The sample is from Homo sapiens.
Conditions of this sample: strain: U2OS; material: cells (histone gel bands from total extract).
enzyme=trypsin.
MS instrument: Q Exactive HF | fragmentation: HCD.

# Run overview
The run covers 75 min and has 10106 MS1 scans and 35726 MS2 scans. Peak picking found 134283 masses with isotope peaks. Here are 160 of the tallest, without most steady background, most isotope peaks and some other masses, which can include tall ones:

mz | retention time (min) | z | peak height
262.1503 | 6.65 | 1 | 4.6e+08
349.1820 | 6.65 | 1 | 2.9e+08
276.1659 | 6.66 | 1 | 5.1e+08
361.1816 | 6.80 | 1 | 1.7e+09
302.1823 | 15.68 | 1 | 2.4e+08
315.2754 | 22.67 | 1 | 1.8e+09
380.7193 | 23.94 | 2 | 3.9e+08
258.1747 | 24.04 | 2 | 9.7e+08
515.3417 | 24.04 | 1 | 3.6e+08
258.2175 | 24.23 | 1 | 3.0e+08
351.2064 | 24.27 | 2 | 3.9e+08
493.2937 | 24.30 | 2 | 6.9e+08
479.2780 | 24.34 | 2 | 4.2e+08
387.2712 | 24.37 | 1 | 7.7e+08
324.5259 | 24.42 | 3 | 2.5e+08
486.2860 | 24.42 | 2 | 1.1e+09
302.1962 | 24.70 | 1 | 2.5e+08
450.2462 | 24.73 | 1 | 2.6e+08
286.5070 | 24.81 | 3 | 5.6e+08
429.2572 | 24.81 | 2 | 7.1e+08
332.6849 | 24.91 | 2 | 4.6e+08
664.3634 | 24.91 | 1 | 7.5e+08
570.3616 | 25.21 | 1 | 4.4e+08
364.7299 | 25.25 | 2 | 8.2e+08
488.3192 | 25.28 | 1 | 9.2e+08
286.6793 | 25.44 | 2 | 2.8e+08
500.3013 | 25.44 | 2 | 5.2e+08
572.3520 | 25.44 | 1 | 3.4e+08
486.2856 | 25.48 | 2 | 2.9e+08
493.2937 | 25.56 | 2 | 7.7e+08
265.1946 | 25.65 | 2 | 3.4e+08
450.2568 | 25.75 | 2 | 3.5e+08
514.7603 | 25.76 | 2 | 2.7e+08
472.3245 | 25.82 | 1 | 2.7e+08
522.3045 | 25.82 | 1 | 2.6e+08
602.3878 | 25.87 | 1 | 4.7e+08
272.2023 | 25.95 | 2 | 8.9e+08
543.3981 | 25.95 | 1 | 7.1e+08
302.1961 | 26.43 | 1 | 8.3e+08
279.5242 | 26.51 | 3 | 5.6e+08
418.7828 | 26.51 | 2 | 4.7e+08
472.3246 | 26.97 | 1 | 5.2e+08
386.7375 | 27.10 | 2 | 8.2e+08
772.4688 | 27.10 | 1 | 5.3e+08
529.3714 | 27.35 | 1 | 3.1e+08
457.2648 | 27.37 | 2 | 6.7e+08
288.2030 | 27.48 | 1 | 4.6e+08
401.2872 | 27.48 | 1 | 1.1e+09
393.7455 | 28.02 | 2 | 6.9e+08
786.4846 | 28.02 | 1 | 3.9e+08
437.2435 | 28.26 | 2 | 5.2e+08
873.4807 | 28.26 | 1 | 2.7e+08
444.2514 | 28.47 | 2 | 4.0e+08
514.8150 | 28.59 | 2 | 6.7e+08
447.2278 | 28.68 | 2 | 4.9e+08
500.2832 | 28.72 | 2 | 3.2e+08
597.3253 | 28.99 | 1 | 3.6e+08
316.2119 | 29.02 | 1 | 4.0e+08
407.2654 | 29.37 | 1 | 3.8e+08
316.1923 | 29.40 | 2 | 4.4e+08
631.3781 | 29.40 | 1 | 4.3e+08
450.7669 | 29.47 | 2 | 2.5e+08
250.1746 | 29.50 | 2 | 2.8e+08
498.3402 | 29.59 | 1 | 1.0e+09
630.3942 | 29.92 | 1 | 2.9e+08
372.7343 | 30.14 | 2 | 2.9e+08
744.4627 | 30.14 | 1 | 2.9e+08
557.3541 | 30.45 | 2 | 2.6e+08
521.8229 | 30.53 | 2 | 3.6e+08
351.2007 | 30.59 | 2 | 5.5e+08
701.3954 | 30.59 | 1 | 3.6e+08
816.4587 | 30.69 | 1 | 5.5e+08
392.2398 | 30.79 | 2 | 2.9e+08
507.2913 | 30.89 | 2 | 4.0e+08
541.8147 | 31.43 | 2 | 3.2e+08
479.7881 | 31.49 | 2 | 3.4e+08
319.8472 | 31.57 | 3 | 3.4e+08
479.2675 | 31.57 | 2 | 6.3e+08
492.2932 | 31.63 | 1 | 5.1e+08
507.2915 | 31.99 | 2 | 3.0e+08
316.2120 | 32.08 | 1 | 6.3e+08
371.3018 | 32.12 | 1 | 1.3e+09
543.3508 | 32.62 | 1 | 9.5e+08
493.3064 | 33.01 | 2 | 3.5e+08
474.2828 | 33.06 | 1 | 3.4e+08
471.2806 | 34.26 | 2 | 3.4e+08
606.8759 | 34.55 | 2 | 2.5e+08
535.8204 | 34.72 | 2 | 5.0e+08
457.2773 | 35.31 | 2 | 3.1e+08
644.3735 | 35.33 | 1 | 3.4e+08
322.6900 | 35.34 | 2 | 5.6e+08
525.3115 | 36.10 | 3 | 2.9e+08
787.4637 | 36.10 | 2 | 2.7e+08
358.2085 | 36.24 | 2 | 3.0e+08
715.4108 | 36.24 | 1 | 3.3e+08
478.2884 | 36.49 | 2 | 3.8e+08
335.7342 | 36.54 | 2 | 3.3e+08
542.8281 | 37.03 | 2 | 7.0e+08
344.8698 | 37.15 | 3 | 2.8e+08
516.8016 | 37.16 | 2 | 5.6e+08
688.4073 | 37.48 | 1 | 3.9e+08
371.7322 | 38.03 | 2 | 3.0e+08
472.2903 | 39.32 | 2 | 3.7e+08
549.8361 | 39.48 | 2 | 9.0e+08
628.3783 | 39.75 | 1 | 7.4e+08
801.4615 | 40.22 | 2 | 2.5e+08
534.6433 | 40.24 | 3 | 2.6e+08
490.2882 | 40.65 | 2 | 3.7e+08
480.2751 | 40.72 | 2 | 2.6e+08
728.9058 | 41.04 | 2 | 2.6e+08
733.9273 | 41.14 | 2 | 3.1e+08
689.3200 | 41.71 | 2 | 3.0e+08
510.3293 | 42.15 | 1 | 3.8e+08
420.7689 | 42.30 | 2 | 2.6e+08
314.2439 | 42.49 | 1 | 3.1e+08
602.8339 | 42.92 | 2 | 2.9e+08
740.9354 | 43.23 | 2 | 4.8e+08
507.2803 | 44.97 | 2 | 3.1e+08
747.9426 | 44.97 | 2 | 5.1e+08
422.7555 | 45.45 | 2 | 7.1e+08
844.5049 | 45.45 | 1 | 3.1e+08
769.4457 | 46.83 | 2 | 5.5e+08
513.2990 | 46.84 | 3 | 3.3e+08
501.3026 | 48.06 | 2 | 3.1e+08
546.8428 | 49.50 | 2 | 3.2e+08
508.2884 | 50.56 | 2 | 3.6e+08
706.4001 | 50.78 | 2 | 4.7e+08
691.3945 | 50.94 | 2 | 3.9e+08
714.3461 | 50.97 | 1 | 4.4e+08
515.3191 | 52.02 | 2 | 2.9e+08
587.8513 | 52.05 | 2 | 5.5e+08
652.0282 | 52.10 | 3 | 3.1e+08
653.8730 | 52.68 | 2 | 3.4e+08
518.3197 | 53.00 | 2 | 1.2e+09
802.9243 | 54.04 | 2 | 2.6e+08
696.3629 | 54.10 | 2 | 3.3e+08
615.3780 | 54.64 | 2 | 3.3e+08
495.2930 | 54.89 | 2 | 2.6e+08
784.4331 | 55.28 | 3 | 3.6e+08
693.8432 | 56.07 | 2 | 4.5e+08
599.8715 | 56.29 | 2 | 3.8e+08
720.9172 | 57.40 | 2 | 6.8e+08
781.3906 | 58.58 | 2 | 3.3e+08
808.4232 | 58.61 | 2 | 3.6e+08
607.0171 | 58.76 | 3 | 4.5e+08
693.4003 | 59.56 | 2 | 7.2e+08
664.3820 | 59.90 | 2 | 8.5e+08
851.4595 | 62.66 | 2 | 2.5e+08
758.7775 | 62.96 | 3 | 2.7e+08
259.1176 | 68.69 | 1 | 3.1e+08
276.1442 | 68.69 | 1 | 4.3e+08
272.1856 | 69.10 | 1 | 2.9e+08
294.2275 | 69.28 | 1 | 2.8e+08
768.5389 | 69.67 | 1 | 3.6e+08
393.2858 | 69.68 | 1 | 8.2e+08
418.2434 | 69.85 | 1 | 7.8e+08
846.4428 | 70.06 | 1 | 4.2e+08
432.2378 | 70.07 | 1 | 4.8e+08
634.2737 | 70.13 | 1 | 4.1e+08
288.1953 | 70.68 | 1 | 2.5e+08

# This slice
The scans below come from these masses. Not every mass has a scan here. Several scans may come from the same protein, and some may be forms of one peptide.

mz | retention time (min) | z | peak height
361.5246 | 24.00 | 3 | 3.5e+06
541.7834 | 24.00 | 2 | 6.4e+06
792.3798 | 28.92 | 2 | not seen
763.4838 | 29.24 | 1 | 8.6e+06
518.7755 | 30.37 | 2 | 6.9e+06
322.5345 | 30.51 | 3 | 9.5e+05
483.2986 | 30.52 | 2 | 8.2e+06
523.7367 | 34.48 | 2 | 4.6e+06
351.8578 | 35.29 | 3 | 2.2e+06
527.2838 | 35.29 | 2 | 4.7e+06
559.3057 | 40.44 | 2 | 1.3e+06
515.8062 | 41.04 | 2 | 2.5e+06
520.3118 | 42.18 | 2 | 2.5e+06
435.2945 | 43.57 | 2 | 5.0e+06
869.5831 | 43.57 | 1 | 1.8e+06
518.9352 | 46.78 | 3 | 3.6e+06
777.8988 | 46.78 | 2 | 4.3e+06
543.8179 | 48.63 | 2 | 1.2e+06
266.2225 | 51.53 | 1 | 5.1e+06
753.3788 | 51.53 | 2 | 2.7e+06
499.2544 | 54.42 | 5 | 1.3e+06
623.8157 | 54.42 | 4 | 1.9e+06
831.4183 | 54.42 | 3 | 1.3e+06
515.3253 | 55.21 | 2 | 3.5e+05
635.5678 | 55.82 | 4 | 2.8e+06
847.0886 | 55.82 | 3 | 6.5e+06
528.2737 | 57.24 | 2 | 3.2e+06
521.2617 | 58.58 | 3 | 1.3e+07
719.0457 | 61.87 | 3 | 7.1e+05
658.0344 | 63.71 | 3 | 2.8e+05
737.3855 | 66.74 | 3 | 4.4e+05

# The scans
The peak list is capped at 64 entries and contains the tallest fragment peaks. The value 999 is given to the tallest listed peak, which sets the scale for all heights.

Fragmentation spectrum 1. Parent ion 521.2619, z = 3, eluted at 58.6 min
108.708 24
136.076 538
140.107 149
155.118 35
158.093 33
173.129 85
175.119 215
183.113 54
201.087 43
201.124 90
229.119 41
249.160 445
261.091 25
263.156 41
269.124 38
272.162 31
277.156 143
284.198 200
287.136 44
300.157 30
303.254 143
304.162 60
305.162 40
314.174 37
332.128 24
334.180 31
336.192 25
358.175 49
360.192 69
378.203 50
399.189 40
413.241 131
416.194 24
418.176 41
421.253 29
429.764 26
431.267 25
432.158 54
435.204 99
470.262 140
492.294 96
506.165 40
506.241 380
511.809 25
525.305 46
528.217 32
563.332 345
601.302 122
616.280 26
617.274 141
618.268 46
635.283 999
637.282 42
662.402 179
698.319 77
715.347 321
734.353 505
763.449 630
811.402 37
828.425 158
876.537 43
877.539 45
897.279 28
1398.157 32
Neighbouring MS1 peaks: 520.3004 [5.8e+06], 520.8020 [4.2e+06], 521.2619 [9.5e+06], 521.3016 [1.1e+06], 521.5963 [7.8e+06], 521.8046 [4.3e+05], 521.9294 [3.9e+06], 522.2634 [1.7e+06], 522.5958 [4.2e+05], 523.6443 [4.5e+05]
Likeliest peptide: VK[Propionyl]EGMNIVEAMER (more likely than not, 75%); alternatively something unlisted (less likely, 25%)
Fragment matches:
635.283  y5
734.353  y6
506.241  y4
715.347  b6
175.119  y1
284.198  b2
828.425  b7
617.274  y5-18
470.262  b4
413.241  b3
601.302  b5
435.204  y3
201.124  int VE-28
698.319  b6-17
304.162  y2
432.158  int EGMN
358.175  b6^2
287.136  y2-17
201.087  int EA
418.176  y3-17
229.119  int VE
811.402  b7-17
314.174  int K[Propionyl]E
158.093  y1-17
300.157  int VEA
261.091  int ME
332.128  int EAM

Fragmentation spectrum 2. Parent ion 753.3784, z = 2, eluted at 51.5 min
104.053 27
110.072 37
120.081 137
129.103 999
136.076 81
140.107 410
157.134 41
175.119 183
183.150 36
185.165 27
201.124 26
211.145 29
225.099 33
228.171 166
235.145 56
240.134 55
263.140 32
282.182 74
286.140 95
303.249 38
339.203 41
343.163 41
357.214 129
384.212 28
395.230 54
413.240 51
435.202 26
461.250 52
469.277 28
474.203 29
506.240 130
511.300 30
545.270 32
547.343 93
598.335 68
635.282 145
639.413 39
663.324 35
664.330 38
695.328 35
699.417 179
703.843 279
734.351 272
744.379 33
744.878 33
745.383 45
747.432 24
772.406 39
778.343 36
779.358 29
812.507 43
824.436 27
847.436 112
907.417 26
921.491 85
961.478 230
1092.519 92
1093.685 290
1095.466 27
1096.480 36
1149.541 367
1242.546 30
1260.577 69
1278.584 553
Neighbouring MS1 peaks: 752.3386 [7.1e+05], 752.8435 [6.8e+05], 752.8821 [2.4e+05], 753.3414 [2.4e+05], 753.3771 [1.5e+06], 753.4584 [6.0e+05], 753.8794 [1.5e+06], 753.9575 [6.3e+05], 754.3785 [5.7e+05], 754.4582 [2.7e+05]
Likeliest peptide: VKEGMNIVEAMER (almost certain, 99%)
Fragment matches:
1278.584  y11
1149.541  y10
703.843  y12^2
734.351  y6
961.478  y8
175.119  y1
228.171  b2
635.282  y5
506.240  y4
357.214  b3
847.436  y7
1092.519  y9
1260.577  y11-18
413.240  int IVEA
745.383  precursor-18^2 M+2
339.203  b3-18
772.406  b7
695.328  y12-17^2
744.379  precursor-18^2
744.878  precursor-18^2 M+1
545.270  b5
211.145  b2-17
104.053  Imm-M
435.202  y3

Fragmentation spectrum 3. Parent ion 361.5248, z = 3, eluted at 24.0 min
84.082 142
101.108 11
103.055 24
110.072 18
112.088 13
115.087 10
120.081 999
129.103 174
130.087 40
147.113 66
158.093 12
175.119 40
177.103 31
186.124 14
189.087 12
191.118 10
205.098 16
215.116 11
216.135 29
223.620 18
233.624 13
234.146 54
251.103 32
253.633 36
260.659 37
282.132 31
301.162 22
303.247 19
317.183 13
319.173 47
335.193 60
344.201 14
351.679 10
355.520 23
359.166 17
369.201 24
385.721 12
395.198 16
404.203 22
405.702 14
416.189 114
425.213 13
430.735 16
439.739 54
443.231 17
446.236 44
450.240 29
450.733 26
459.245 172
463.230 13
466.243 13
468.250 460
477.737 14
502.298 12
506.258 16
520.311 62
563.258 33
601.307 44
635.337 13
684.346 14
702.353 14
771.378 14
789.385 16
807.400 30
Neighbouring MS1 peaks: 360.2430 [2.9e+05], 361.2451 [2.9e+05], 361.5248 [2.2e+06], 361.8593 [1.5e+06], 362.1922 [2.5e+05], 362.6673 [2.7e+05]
Likeliest peptide: FGSRN[Deamidated]GKTSK (almost certain, 99%)
Fragment matches:
120.081  Imm-F
468.250  y9^2
129.103  y1-18
459.245  y9-18^2
84.082  Imm-K-17
416.189  int GSRN[Deamidated]
147.113  y1
520.311  y5
335.193  y3
234.146  y2
439.739  y8^2
130.087  y1-17
260.659  y5^2
563.258  b5
282.132  b5^2
177.103  a2
216.135  y2-18
355.520  precursor-18^3
301.162  int GSR
359.166  int SRN[Deamidated]
205.098  b2
430.735  y8-18^2
186.124  int GK
317.183  y3-18
112.088  Imm-R-17
635.337  y6
425.213  b8^2
502.298  y5-18
189.087  int TS
101.108  Imm-K

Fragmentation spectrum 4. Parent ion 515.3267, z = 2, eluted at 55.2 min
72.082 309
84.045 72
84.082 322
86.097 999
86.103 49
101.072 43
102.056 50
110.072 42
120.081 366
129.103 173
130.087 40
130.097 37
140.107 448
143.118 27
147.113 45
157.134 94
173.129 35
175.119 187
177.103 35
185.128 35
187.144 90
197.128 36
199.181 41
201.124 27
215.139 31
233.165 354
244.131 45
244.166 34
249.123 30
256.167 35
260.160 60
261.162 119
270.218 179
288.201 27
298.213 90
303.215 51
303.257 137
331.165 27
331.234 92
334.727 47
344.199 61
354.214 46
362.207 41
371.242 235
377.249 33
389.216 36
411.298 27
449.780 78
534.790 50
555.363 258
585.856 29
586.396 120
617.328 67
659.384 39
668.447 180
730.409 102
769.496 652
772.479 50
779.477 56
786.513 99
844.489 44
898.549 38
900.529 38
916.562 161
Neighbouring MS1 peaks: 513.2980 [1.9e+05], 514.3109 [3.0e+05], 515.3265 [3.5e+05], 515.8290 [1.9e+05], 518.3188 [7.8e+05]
Likeliest peptide: IFTLK[Propionyl]PVR (highly likely, 90%)
Fragment matches:
86.097  Imm-L/I
769.496  y6
120.081  Imm-F
233.165  a2
72.082  Imm-V
555.363  y4
371.242  y3
175.119  y1
668.447  y5
270.218  int LK[Propionyl]-28
916.562  y7
261.162  b2
187.144  int TL-28
298.213  int LK[Propionyl]
449.780  y7-18^2
344.199  b3-18
334.727  y5^2
354.214  y3-17
362.207  b3
898.549  y7-18
197.128  int PV
215.139  int TL
249.123  int FT

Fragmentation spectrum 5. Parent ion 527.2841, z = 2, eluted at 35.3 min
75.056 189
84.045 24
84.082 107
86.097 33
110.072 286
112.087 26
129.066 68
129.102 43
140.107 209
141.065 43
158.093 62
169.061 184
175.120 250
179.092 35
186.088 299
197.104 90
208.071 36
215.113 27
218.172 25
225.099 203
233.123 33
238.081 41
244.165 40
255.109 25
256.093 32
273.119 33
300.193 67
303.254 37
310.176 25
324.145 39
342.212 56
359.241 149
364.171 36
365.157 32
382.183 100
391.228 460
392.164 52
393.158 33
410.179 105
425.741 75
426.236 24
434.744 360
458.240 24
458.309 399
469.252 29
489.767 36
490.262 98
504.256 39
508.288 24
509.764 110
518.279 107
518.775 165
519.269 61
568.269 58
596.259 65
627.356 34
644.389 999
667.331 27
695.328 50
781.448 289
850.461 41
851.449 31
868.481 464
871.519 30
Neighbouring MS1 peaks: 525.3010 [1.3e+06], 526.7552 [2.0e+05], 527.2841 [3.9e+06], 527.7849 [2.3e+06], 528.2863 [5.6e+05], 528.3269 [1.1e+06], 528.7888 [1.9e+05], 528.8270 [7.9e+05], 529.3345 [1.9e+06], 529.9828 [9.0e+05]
Likeliest peptide: GQSHWVK[Propionyl]R (highly likely, 90%)
Fragment matches:
644.389  y4
868.481  y6
391.228  y5^2
458.309  y3
434.744  y6^2
186.088  b2
781.448  y5
110.072  Imm-H
175.120  y1
225.099  int SH
169.061  b2-17
518.775  precursor-17^2
359.241  y2
518.279  precursor-18^2
410.179  b4
382.183  a4
490.262  y7-17^2
197.104  int SH-28
425.741  y6-18^2
596.259  b5
158.093  a2
342.212  y2-17
392.164  b4-18
695.328  b6
324.145  int HW
489.767  y7-18^2
273.119  b3
256.093  b3-17
851.449  y6-17
667.331  a6
112.087  Imm-R-17
255.109  b3-18
84.045  Imm-Q-17

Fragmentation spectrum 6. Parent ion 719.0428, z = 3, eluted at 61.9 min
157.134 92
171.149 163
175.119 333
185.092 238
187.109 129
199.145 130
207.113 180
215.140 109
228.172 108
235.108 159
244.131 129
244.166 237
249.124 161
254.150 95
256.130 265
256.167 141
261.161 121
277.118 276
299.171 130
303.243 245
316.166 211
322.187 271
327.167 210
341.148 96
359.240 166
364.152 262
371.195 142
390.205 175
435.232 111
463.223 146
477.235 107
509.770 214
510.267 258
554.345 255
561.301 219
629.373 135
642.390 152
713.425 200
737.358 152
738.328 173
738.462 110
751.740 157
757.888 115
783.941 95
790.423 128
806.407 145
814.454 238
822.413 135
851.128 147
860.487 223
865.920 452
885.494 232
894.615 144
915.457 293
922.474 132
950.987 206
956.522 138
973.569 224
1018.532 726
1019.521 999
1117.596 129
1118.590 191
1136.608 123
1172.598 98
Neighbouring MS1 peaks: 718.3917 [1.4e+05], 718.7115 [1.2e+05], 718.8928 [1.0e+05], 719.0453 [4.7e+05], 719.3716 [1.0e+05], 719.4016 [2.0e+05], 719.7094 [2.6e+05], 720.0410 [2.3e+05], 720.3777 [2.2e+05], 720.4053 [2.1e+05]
Likeliest peptide: VSFELFADKVPK[Carbamidomethyl]TAENFR (highly likely, 90%)
Fragment matches:
1019.521  y8
175.119  y1
322.187  y2
364.152  int SFE
510.267  y8^2
316.166  b3-18
1118.590  y9
390.205  int FEL
737.358  y6
463.223  b4
922.474  y7
187.109  b2
790.423  y13^2
1136.608  b10
477.235  int SFEL

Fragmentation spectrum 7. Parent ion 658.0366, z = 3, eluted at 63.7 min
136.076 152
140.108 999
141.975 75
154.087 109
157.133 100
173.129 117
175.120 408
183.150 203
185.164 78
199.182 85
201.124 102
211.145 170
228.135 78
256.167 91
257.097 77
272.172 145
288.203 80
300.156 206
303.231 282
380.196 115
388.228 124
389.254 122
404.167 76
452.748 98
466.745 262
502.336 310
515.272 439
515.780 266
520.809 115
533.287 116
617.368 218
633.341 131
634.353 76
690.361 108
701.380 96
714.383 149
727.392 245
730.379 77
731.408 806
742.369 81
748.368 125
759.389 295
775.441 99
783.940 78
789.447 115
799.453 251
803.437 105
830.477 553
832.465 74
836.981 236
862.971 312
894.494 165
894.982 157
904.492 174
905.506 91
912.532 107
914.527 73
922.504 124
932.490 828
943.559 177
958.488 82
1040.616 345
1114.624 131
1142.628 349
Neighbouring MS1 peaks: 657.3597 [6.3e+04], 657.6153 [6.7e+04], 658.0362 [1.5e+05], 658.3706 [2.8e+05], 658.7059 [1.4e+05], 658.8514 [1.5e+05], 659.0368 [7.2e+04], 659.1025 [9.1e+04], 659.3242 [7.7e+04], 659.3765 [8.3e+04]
Likeliest peptide: K[Propionyl]DFSRLEPLVNDLTLR (more likely than not, 75%); alternatively [Propionyl]-KDFSRLEPLVNDLTLR (less likely, 15%)
The peaks do not settle the modification site.
Fragment matches (first sequence):
932.490  b7
731.408  y6
830.477  y7
515.272  b8^2
175.120  y1
1142.628  b9
1040.616  y9
502.336  y4
466.745  b7^2
836.981  y14^2
617.368  y5
300.156  b2
183.150  int PL-28
943.559  y8
904.492  a7
211.145  int PL
894.494  y15^2
714.383  y6-17
1114.624  a9
389.254  y3
520.809  y9^2
690.361  b5
803.437  b6
157.133  a1
288.203  y2

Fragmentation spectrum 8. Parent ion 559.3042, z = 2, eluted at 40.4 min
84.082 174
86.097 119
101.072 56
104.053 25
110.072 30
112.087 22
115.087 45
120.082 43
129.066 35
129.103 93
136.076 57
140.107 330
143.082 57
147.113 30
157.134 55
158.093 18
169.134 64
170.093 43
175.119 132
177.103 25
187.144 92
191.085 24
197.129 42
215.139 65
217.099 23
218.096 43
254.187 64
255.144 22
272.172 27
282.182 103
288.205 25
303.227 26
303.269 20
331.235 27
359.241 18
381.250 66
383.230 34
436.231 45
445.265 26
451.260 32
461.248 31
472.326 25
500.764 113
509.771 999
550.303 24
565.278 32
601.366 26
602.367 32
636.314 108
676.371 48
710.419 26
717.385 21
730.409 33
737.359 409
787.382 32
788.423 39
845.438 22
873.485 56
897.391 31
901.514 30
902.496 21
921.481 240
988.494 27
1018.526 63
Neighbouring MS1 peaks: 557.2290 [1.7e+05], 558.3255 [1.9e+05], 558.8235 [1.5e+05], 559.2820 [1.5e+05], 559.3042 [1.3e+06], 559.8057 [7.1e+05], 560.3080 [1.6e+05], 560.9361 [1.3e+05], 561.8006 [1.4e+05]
Likeliest peptide: VPK[Propionyl]TAENFR (highly likely, 90%)
Fragment matches:
509.771  y8^2
737.359  y6
921.481  y7
175.119  y1
500.764  y8-18^2
636.314  y5
282.182  int PK[Propionyl]
381.250  b3
254.187  int PK[Propionyl]-28
169.134  a2
1018.526  y8
436.231  y3
120.082  Imm-F
197.129  b2
383.230  int PK[Propionyl]T
565.278  y4
461.248  y7^2
550.303  precursor-18^2
112.087  Imm-R-17
158.093  y1-17

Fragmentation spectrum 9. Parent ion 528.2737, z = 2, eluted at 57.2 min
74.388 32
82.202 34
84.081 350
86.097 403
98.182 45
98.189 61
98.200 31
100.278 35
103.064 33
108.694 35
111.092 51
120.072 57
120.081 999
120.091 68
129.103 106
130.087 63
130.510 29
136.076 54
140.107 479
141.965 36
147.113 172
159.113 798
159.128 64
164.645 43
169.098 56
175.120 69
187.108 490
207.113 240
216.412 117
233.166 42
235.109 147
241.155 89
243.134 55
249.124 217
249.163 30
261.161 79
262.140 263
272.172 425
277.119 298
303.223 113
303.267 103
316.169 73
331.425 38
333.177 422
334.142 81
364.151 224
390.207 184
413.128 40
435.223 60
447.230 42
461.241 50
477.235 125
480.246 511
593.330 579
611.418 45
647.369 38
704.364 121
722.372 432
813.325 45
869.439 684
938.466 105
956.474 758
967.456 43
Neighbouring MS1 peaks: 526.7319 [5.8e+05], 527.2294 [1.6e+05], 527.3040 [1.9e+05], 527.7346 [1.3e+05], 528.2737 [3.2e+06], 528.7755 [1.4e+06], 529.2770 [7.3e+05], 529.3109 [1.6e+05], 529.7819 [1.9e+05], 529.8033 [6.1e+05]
Likeliest peptide: VSFELFADK (almost certain, 99%)
Fragment matches:
120.081  Imm-F
159.113  a2
956.474  y8
869.439  y7
593.330  y5
480.246  y4
187.108  b2
722.372  y6
333.177  y3
86.097  Imm-L/I
84.081  Imm-K-17
277.119  int FE
262.140  y2
207.113  int SF-28
364.151  int SFE
249.124  int FE-28
147.113  y1
235.109  int SF
477.235  int SFEL
704.364  y6-18
129.103  y1-18
938.466  y8-18
334.142  int FAD
261.161  int LF
316.169  b3-18
130.087  y1-17
435.223  y7^2
169.098  b2-18
243.134  int EL
461.241  int ELFA
233.166  int LF-28

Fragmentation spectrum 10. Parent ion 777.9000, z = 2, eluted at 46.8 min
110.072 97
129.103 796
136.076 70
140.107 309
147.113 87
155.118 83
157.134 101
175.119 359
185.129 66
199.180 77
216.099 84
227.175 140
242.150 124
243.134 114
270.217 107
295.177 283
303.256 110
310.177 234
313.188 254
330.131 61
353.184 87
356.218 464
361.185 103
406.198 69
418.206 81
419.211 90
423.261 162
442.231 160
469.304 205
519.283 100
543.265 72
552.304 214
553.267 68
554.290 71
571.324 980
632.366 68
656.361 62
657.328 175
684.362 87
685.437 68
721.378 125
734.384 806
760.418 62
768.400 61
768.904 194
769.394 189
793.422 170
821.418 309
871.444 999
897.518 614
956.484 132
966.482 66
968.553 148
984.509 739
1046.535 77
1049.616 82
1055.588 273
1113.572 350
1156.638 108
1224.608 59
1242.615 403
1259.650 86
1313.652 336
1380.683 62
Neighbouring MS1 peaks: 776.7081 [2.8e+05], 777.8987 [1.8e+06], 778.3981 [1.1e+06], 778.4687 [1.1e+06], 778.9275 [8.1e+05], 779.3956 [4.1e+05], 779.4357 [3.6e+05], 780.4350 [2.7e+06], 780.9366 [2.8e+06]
Likeliest peptide: GK[Propionyl]AEELHYPLGER (highly likely, 90%)
Fragment matches:
871.444  y7
571.324  y5
734.384  y6
1242.615  y10
175.119  y1
1113.572  y9
1313.652  y11
821.418  b7
295.177  b3-18
313.188  b3
769.394  precursor-17^2
657.328  y11^2
793.422  a7
442.231  b4
242.150  b2
243.134  int EL
361.185  y3
110.072  Imm-H
684.362  b6
554.290  y5-17
136.076  Imm-Y
553.267  b5-18
656.361  a6
1380.683  b12
330.131  int AEE
1224.608  y10-18

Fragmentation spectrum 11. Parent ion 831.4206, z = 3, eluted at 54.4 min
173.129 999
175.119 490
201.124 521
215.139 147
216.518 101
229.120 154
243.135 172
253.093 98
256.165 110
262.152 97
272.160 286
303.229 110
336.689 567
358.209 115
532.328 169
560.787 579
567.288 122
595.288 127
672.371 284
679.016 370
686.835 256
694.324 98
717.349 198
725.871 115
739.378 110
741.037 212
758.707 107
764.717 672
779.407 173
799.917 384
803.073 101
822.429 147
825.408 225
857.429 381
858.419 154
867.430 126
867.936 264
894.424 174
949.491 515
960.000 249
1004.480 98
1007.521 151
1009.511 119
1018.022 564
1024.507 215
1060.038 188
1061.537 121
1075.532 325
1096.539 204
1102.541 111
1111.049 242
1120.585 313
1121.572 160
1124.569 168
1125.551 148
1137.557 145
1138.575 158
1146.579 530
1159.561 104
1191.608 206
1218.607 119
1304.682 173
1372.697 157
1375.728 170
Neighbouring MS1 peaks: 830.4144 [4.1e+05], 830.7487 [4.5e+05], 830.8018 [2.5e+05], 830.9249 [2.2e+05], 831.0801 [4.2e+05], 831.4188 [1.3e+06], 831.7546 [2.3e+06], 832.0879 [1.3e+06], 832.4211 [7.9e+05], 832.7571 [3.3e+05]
Likeliest peptide: SIAADHK[Propionyl]DLIHDVSFDFHGRR (highly likely, 90%)
Fragment matches:
173.129  a2
764.717  y19^3
560.787  y9^2
336.689  y5^2
1018.022  y16^2
1146.579  y19^2
201.124  b2
949.491  y15^2
175.119  y1
799.917  y13^2
857.429  y14^2
1075.532  y17^2
1120.585  b10
272.160  b3
672.371  y5
1111.049  y18^2
825.408  precursor-18^3
741.037  y18^3
894.424  b8
779.407  b7
1372.697  b12
229.120  int DL
1007.521  b9
1137.557  y19-18^2
595.288  b6
567.288  a6
1009.511  y16-17^2
1102.541  y9-18
256.165  int IAA
1159.561  b20^2
253.093  int DH
1004.480  y8-17

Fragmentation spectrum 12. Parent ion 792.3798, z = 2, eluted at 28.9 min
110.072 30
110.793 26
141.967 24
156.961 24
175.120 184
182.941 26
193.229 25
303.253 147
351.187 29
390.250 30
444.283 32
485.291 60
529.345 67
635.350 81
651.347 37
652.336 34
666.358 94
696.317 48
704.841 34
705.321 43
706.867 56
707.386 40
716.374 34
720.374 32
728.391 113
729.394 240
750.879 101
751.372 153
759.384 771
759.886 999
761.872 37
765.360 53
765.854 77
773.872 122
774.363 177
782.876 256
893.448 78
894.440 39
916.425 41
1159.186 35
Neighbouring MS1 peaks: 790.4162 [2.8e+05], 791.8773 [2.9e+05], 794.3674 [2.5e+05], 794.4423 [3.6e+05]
Likeliest peptide: no reliable match

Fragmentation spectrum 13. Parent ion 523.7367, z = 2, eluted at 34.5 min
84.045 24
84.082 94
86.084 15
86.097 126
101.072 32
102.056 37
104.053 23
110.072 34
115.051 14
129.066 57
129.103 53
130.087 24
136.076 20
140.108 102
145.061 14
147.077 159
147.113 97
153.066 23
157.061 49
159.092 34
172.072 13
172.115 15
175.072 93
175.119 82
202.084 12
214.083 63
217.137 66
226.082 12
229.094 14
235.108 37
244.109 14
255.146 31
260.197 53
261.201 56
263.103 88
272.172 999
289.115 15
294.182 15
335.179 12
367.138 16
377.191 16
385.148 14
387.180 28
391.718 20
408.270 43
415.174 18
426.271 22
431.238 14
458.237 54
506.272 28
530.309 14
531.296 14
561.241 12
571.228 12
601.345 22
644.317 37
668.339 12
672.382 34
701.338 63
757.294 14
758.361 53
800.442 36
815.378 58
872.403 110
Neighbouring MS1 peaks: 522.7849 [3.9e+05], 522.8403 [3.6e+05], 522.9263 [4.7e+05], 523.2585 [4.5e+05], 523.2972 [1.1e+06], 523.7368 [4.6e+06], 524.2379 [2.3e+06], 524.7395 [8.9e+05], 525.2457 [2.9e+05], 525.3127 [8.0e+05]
Likeliest peptide: SSGGGGWADPR (almost certain, 99%)
Fragment matches:
272.172  y2
147.077  a2
872.403  y9
175.072  b2
175.119  y1
701.338  y6
214.083  b3-18
815.378  y8
458.237  y4
758.361  y7
157.061  b2-18
644.317  y5
159.092  Imm-W
255.146  y2-17
289.115  b4
145.061  int SG
385.148  b6-18
244.109  int GW
229.094  int GGGG
115.051  int GG
757.294  b9-18
172.072  int GGG
571.228  b7-18
202.084  int SGG

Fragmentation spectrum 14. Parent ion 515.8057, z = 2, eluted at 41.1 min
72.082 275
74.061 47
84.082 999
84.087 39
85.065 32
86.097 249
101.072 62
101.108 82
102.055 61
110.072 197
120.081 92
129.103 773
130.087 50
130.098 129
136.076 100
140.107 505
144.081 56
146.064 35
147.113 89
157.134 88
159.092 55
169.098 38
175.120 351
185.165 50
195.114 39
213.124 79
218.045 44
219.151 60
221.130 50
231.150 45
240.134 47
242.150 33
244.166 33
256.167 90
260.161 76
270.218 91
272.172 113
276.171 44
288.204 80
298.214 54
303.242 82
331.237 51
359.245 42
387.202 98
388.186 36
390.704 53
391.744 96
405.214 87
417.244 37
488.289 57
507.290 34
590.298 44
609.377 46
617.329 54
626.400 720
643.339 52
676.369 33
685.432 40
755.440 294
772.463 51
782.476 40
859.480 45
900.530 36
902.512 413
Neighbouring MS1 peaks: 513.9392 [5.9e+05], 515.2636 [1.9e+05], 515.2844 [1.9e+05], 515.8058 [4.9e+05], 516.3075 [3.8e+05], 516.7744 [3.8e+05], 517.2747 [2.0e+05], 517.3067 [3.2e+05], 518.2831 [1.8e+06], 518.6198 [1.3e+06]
Likeliest peptide: KFEPGK[Propionyl]LR (highly likely, 90%)
Fragment matches:
84.082  Imm-K-17
626.400  y5
902.512  y7
175.120  y1
755.440  y6
86.097  Imm-L/I
387.202  b3-18
120.081  Imm-F
405.214  b3
101.108  a1
288.204  y2
102.055  Imm-E
609.377  y5-17
276.171  b2
388.186  b3-17
507.290  precursor-17^2

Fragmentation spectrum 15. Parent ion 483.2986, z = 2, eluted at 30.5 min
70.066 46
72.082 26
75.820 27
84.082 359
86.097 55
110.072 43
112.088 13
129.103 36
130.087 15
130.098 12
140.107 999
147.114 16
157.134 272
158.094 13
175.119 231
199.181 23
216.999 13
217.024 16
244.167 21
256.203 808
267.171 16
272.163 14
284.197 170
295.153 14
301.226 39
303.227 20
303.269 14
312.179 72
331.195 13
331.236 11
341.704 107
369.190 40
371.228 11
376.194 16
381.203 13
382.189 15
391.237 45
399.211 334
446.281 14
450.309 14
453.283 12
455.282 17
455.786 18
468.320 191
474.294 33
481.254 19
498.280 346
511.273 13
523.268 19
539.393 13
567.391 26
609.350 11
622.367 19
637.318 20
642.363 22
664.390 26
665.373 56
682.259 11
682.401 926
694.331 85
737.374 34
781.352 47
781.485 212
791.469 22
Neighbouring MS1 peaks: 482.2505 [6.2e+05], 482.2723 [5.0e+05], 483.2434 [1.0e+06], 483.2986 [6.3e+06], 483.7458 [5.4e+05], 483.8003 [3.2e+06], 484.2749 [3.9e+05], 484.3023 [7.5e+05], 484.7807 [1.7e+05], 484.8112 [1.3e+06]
Likeliest peptide: K[Propionyl]VK[Propionyl]VSHR (highly likely, 85%); alternatively [Propionyl]-KVK[Propionyl]VSHR (less likely, 5%)
The peaks do not settle the modification site.
Fragment matches (first sequence):
682.401  y5
256.203  a2
498.280  y4
399.211  y3
157.134  a1
175.119  y1
468.320  b3
284.197  b2
341.704  y5^2
312.179  y2
665.373  y5-17
391.237  y6^2
110.072  Imm-H
474.294  precursor-18^2
664.390  y5-18
567.391  b4
72.082  Imm-V
481.254  y4-17
267.171  b2-17
295.153  y2-17
450.309  b3-18
112.088  Imm-R-17
381.203  y3-18
158.094  y1-17
539.393  a4
371.228  int K[Propionyl]VS

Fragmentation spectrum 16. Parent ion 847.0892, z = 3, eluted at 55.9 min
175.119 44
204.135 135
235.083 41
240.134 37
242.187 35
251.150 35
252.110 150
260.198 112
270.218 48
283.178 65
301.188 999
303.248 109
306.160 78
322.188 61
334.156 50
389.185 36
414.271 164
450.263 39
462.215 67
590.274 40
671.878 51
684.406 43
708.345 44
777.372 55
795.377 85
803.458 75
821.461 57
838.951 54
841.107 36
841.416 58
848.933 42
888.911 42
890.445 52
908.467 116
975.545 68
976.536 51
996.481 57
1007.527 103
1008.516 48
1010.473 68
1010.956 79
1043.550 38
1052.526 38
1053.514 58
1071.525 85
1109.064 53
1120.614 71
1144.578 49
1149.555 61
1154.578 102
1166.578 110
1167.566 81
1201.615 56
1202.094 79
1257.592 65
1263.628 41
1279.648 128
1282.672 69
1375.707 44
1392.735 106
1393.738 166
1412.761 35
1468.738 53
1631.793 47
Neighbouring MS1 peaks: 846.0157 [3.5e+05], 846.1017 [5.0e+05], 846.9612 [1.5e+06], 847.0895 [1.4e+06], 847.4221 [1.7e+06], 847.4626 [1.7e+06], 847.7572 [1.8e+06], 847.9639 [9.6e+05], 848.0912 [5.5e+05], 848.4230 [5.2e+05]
Likeliest peptide: HNGTGGK[Propionyl]SIYGEKFEDENFILK (highly likely, 90%)
Fragment matches:
252.110  b2
908.467  b9
260.198  y2
1154.578  y9
1071.525  b10
795.377  b8
1282.672  y10
1257.592  b12
1053.514  b10-18
841.416  precursor-17^3
777.372  b8-18
1468.738  y12
890.445  b9-18
1144.578  y20^2
1008.516  y16^2
1631.793  y13
708.345  b7
888.911  b16^2
235.083  b2-17
389.185  b8-18^2
242.187  y2-18

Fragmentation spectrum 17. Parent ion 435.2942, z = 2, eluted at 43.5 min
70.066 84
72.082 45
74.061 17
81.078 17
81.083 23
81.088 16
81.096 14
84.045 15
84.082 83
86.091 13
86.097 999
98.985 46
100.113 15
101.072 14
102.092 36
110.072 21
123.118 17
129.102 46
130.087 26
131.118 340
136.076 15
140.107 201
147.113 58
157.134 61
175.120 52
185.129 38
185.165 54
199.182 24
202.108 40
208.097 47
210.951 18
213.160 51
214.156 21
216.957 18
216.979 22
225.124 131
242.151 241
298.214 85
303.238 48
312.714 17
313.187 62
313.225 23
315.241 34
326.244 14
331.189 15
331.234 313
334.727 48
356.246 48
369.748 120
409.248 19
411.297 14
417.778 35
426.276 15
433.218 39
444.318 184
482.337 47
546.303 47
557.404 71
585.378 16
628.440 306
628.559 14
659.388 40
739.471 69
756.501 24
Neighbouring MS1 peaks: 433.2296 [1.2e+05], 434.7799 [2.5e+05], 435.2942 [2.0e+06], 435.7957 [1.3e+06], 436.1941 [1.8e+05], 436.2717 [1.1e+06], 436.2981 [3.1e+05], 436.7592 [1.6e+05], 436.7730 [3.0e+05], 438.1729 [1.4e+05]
Likeliest peptide: LQAIIK[Propionyl]K (highly likely, 90%)
Fragment matches:
86.097  Imm-L/I
331.234  y2
628.440  y5
242.151  b2
444.318  y3
225.124  b2-17
298.214  int IK[Propionyl]
84.082  Imm-K-17
557.404  y4
739.471  y6-17
313.187  b3
157.134  int AI-28
147.113  y1
482.337  int AIIK[Propionyl]
129.102  y1-18
185.129  int AI
130.087  y1-17
756.501  y6
313.225  y2-18
214.156  a2
409.248  b4-17
426.276  b4
84.045  Imm-Q-17
101.072  Imm-Q
411.297  int IIK[Propionyl]

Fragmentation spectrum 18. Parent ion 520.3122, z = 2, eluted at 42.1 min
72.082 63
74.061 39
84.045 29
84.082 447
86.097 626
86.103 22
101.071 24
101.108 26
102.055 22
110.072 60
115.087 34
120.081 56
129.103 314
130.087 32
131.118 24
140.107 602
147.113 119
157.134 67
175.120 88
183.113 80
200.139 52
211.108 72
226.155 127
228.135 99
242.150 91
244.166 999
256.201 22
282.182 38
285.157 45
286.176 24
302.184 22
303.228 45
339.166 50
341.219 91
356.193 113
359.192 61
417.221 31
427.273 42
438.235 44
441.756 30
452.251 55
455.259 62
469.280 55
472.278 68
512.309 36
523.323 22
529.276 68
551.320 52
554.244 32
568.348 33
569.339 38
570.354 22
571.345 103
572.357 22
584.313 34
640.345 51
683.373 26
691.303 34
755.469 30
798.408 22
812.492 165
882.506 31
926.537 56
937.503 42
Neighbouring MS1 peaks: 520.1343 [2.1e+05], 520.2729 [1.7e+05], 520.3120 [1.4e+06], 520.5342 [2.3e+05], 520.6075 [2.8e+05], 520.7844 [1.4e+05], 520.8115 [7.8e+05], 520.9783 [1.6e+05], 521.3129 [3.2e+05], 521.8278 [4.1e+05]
Likeliest peptide: LNGK[Propionyl]VIDPK (highly likely, 90%)
Fragment matches:
244.166  y2
86.097  Imm-L/I
84.082  Imm-K-17
129.103  y1-18
812.492  y7
226.155  y2-18
147.113  y1
356.193  int NGK[Propionyl]
571.345  y5
228.135  b2
242.150  int GK[Propionyl]
341.219  b6^2
211.108  b2-17
472.278  y4
72.082  Imm-V
455.259  y8-17^2
359.192  y3
926.537  y8
452.251  b4-17
469.280  b4
200.139  a2
551.320  b5-17
285.157  b3
512.309  int K[Propionyl]VID
568.348  b5
130.087  y1-17
755.469  y6
101.108  Imm-K
286.176  y5^2

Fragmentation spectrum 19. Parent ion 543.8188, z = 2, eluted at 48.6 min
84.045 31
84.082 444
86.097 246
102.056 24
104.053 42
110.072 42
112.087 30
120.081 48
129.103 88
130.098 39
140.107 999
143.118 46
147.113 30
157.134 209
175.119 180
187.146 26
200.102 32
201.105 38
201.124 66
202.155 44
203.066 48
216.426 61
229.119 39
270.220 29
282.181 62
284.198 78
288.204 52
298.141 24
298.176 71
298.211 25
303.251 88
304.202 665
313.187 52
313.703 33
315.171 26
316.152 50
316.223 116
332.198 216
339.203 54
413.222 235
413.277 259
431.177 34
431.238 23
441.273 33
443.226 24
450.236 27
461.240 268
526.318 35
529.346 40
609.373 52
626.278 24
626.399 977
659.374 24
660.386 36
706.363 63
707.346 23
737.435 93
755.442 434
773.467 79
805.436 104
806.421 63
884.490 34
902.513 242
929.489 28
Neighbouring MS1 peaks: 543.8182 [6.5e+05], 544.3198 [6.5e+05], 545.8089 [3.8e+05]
Against scan 14, the neutral mass is about 56.03 Da heavier. Shared peaks include scan 14's y1, y2, y5, y6 and y7. Moved by the same mass: that scan's b2 to 332.198, b3 to 461.240.
Likeliest peptide: K[Propionyl]FEPGK[Propionyl]LR (highly likely, 90%)
Fragment matches:
626.399  y5
304.202  a2
755.442  y6
461.240  b3
86.097  Imm-L/I
902.513  y7
332.198  b2
157.134  a1
175.119  y1
737.435  y6-18
339.203  int PGK[Propionyl]
288.204  y2
609.373  y5-17
120.081  Imm-F
529.346  y4
313.703  y5^2
84.045  Imm-E-18
112.087  Imm-R-17
270.220  int K[Propionyl]L-28
315.171  b2-17
298.211  int K[Propionyl]L
102.056  Imm-E
443.226  b3-18

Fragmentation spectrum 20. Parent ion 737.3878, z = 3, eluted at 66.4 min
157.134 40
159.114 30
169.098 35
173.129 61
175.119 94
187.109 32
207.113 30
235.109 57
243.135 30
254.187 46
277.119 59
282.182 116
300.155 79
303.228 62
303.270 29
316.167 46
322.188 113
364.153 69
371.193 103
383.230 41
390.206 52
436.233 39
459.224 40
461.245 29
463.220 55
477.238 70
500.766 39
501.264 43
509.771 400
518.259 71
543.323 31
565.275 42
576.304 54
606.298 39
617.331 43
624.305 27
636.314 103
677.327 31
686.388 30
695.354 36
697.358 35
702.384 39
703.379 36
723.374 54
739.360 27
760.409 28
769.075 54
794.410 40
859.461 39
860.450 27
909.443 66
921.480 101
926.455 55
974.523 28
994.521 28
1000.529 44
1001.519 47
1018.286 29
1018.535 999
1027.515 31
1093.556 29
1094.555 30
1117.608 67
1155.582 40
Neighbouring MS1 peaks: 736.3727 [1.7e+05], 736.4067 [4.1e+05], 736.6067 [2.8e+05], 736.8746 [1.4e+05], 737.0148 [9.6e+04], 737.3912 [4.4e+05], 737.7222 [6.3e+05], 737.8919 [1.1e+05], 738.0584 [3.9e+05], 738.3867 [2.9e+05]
Against scan 8, this peptide measures about 1092.55 Da heavier. Recurring here: scan 8's y1, y3, y4, y5, y7, y7^2, y8 and y8^2.
Likeliest peptide: VSFELFADK[Propionyl]VPK[Propionyl]TAENFR (highly likely, 90%)
Fragment matches:
1018.535  y8
509.771  y8^2
282.182  int PK[Propionyl]
322.188  y2
371.193  int ADK[Propionyl]
636.314  y5
921.480  y7
175.119  y1
300.155  int DK[Propionyl]
518.259  int FADK[Propionyl]
477.238  int SFEL
364.153  int SFE
1117.608  y9
909.443  b8
277.119  int FE
235.109  int SF
463.220  b4
576.304  b5
723.374  b6
390.206  int FEL
1001.519  y8-17
254.187  int PK[Propionyl]-28
316.167  b3-18
1000.529  y8-18
501.264  y8-17^2
565.275  y4
383.230  int PK[Propionyl]T
794.410  b7
436.233  y3
500.766  y8-18^2
169.098  b2-18
697.358  int PK[Propionyl]TAEN
187.109  b2
207.113  int SF-28
1094.555  b9 M+1
159.114  a2
243.135  int EL
1093.556  b9
461.245  y7^2

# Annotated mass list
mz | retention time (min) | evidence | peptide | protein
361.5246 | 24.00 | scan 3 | FGSRN[Deamidated]GKTSK | PPIA
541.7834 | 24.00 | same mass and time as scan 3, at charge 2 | FGSRN[Deamidated]GKTSK | PPIA
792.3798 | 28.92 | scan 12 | not assigned | -
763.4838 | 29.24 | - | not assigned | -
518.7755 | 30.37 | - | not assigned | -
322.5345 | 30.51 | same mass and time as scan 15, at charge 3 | K[Propionyl]VK[Propionyl]VSHR (site uncertain) | RCC1
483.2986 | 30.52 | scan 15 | K[Propionyl]VK[Propionyl]VSHR (site uncertain) | RCC1
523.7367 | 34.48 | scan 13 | SSGGGGWADPR | IKBIP
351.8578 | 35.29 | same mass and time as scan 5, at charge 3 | GQSHWVK[Propionyl]R | SEH1L
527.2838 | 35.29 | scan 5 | GQSHWVK[Propionyl]R | SEH1L
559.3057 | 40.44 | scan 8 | VPK[Propionyl]TAENFR | PPIA (or a close relative)
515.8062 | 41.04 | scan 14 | KFEPGK[Propionyl]LR | CNN1
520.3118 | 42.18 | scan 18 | LNGK[Propionyl]VIDPK | HNRNPD
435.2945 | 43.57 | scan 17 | LQAIIK[Propionyl]K | RCN2
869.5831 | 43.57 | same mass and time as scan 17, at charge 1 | LQAIIK[Propionyl]K | RCN2
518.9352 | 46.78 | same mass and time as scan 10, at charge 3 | GK[Propionyl]AEELHYPLGER | RCN2
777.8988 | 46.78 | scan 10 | GK[Propionyl]AEELHYPLGER | RCN2
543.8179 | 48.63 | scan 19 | K[Propionyl]FEPGK[Propionyl]LR | CNN1
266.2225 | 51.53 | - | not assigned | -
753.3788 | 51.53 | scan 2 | VKEGMNIVEAMER | PPIA
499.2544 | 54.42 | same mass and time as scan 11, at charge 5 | SIAADHK[Propionyl]DLIHDVSFDFHGRR | SEH1L
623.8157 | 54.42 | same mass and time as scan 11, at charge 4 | SIAADHK[Propionyl]DLIHDVSFDFHGRR | SEH1L
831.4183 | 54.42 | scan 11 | SIAADHK[Propionyl]DLIHDVSFDFHGRR | SEH1L
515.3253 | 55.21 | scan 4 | IFTLK[Propionyl]PVR | SEH1L
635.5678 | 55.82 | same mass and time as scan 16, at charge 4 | HNGTGGK[Propionyl]SIYGEKFEDENFILK | PPIA
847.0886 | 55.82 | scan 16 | HNGTGGK[Propionyl]SIYGEKFEDENFILK | PPIA
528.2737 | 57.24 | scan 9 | VSFELFADK | PPIA
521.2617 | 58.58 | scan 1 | VK[Propionyl]EGMNIVEAMER (uncertain) | PPIA, if the peptide is right
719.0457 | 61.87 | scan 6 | VSFELFADKVPK[Carbamidomethyl]TAENFR | PPIA
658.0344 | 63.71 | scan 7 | K[Propionyl]DFSRLEPLVNDLTLR (site uncertain) | IKBIP
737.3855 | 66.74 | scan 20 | VSFELFADK[Propionyl]VPK[Propionyl]TAENFR | PPIA

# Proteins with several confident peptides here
- Scans 2, 3, 6, 8, 9, 16 and 20: 6 peptides of Peptidyl-prolyl cis-trans isomerase A (PPIA, P62937). These scans cover residues 20-37, 70-91 and 132-154 of its 165 residues. 1 of the peptides could also come from a close relative. Scan 1 may belong here too.
- Scans 4, 5 and 11: 3 peptides of Nucleoporin SEH1 (SEH1L, Q96EE3). These scans cover residues 6-26, 99-106 and 247-254 of its 360 residues.
- Scans 7 and 13: 2 peptides of Inhibitor of nuclear factor kappa-B kinase-interacting protein (IKBIP, Q70UQ0). These scans cover residues 34-44 and 289-304 of its 350 residues.
- Scans 10 and 17: 2 peptides of Reticulocalbin-2 (RCN2, Q14257). These scans cover residues 23-35 and 66-72 of its 317 residues.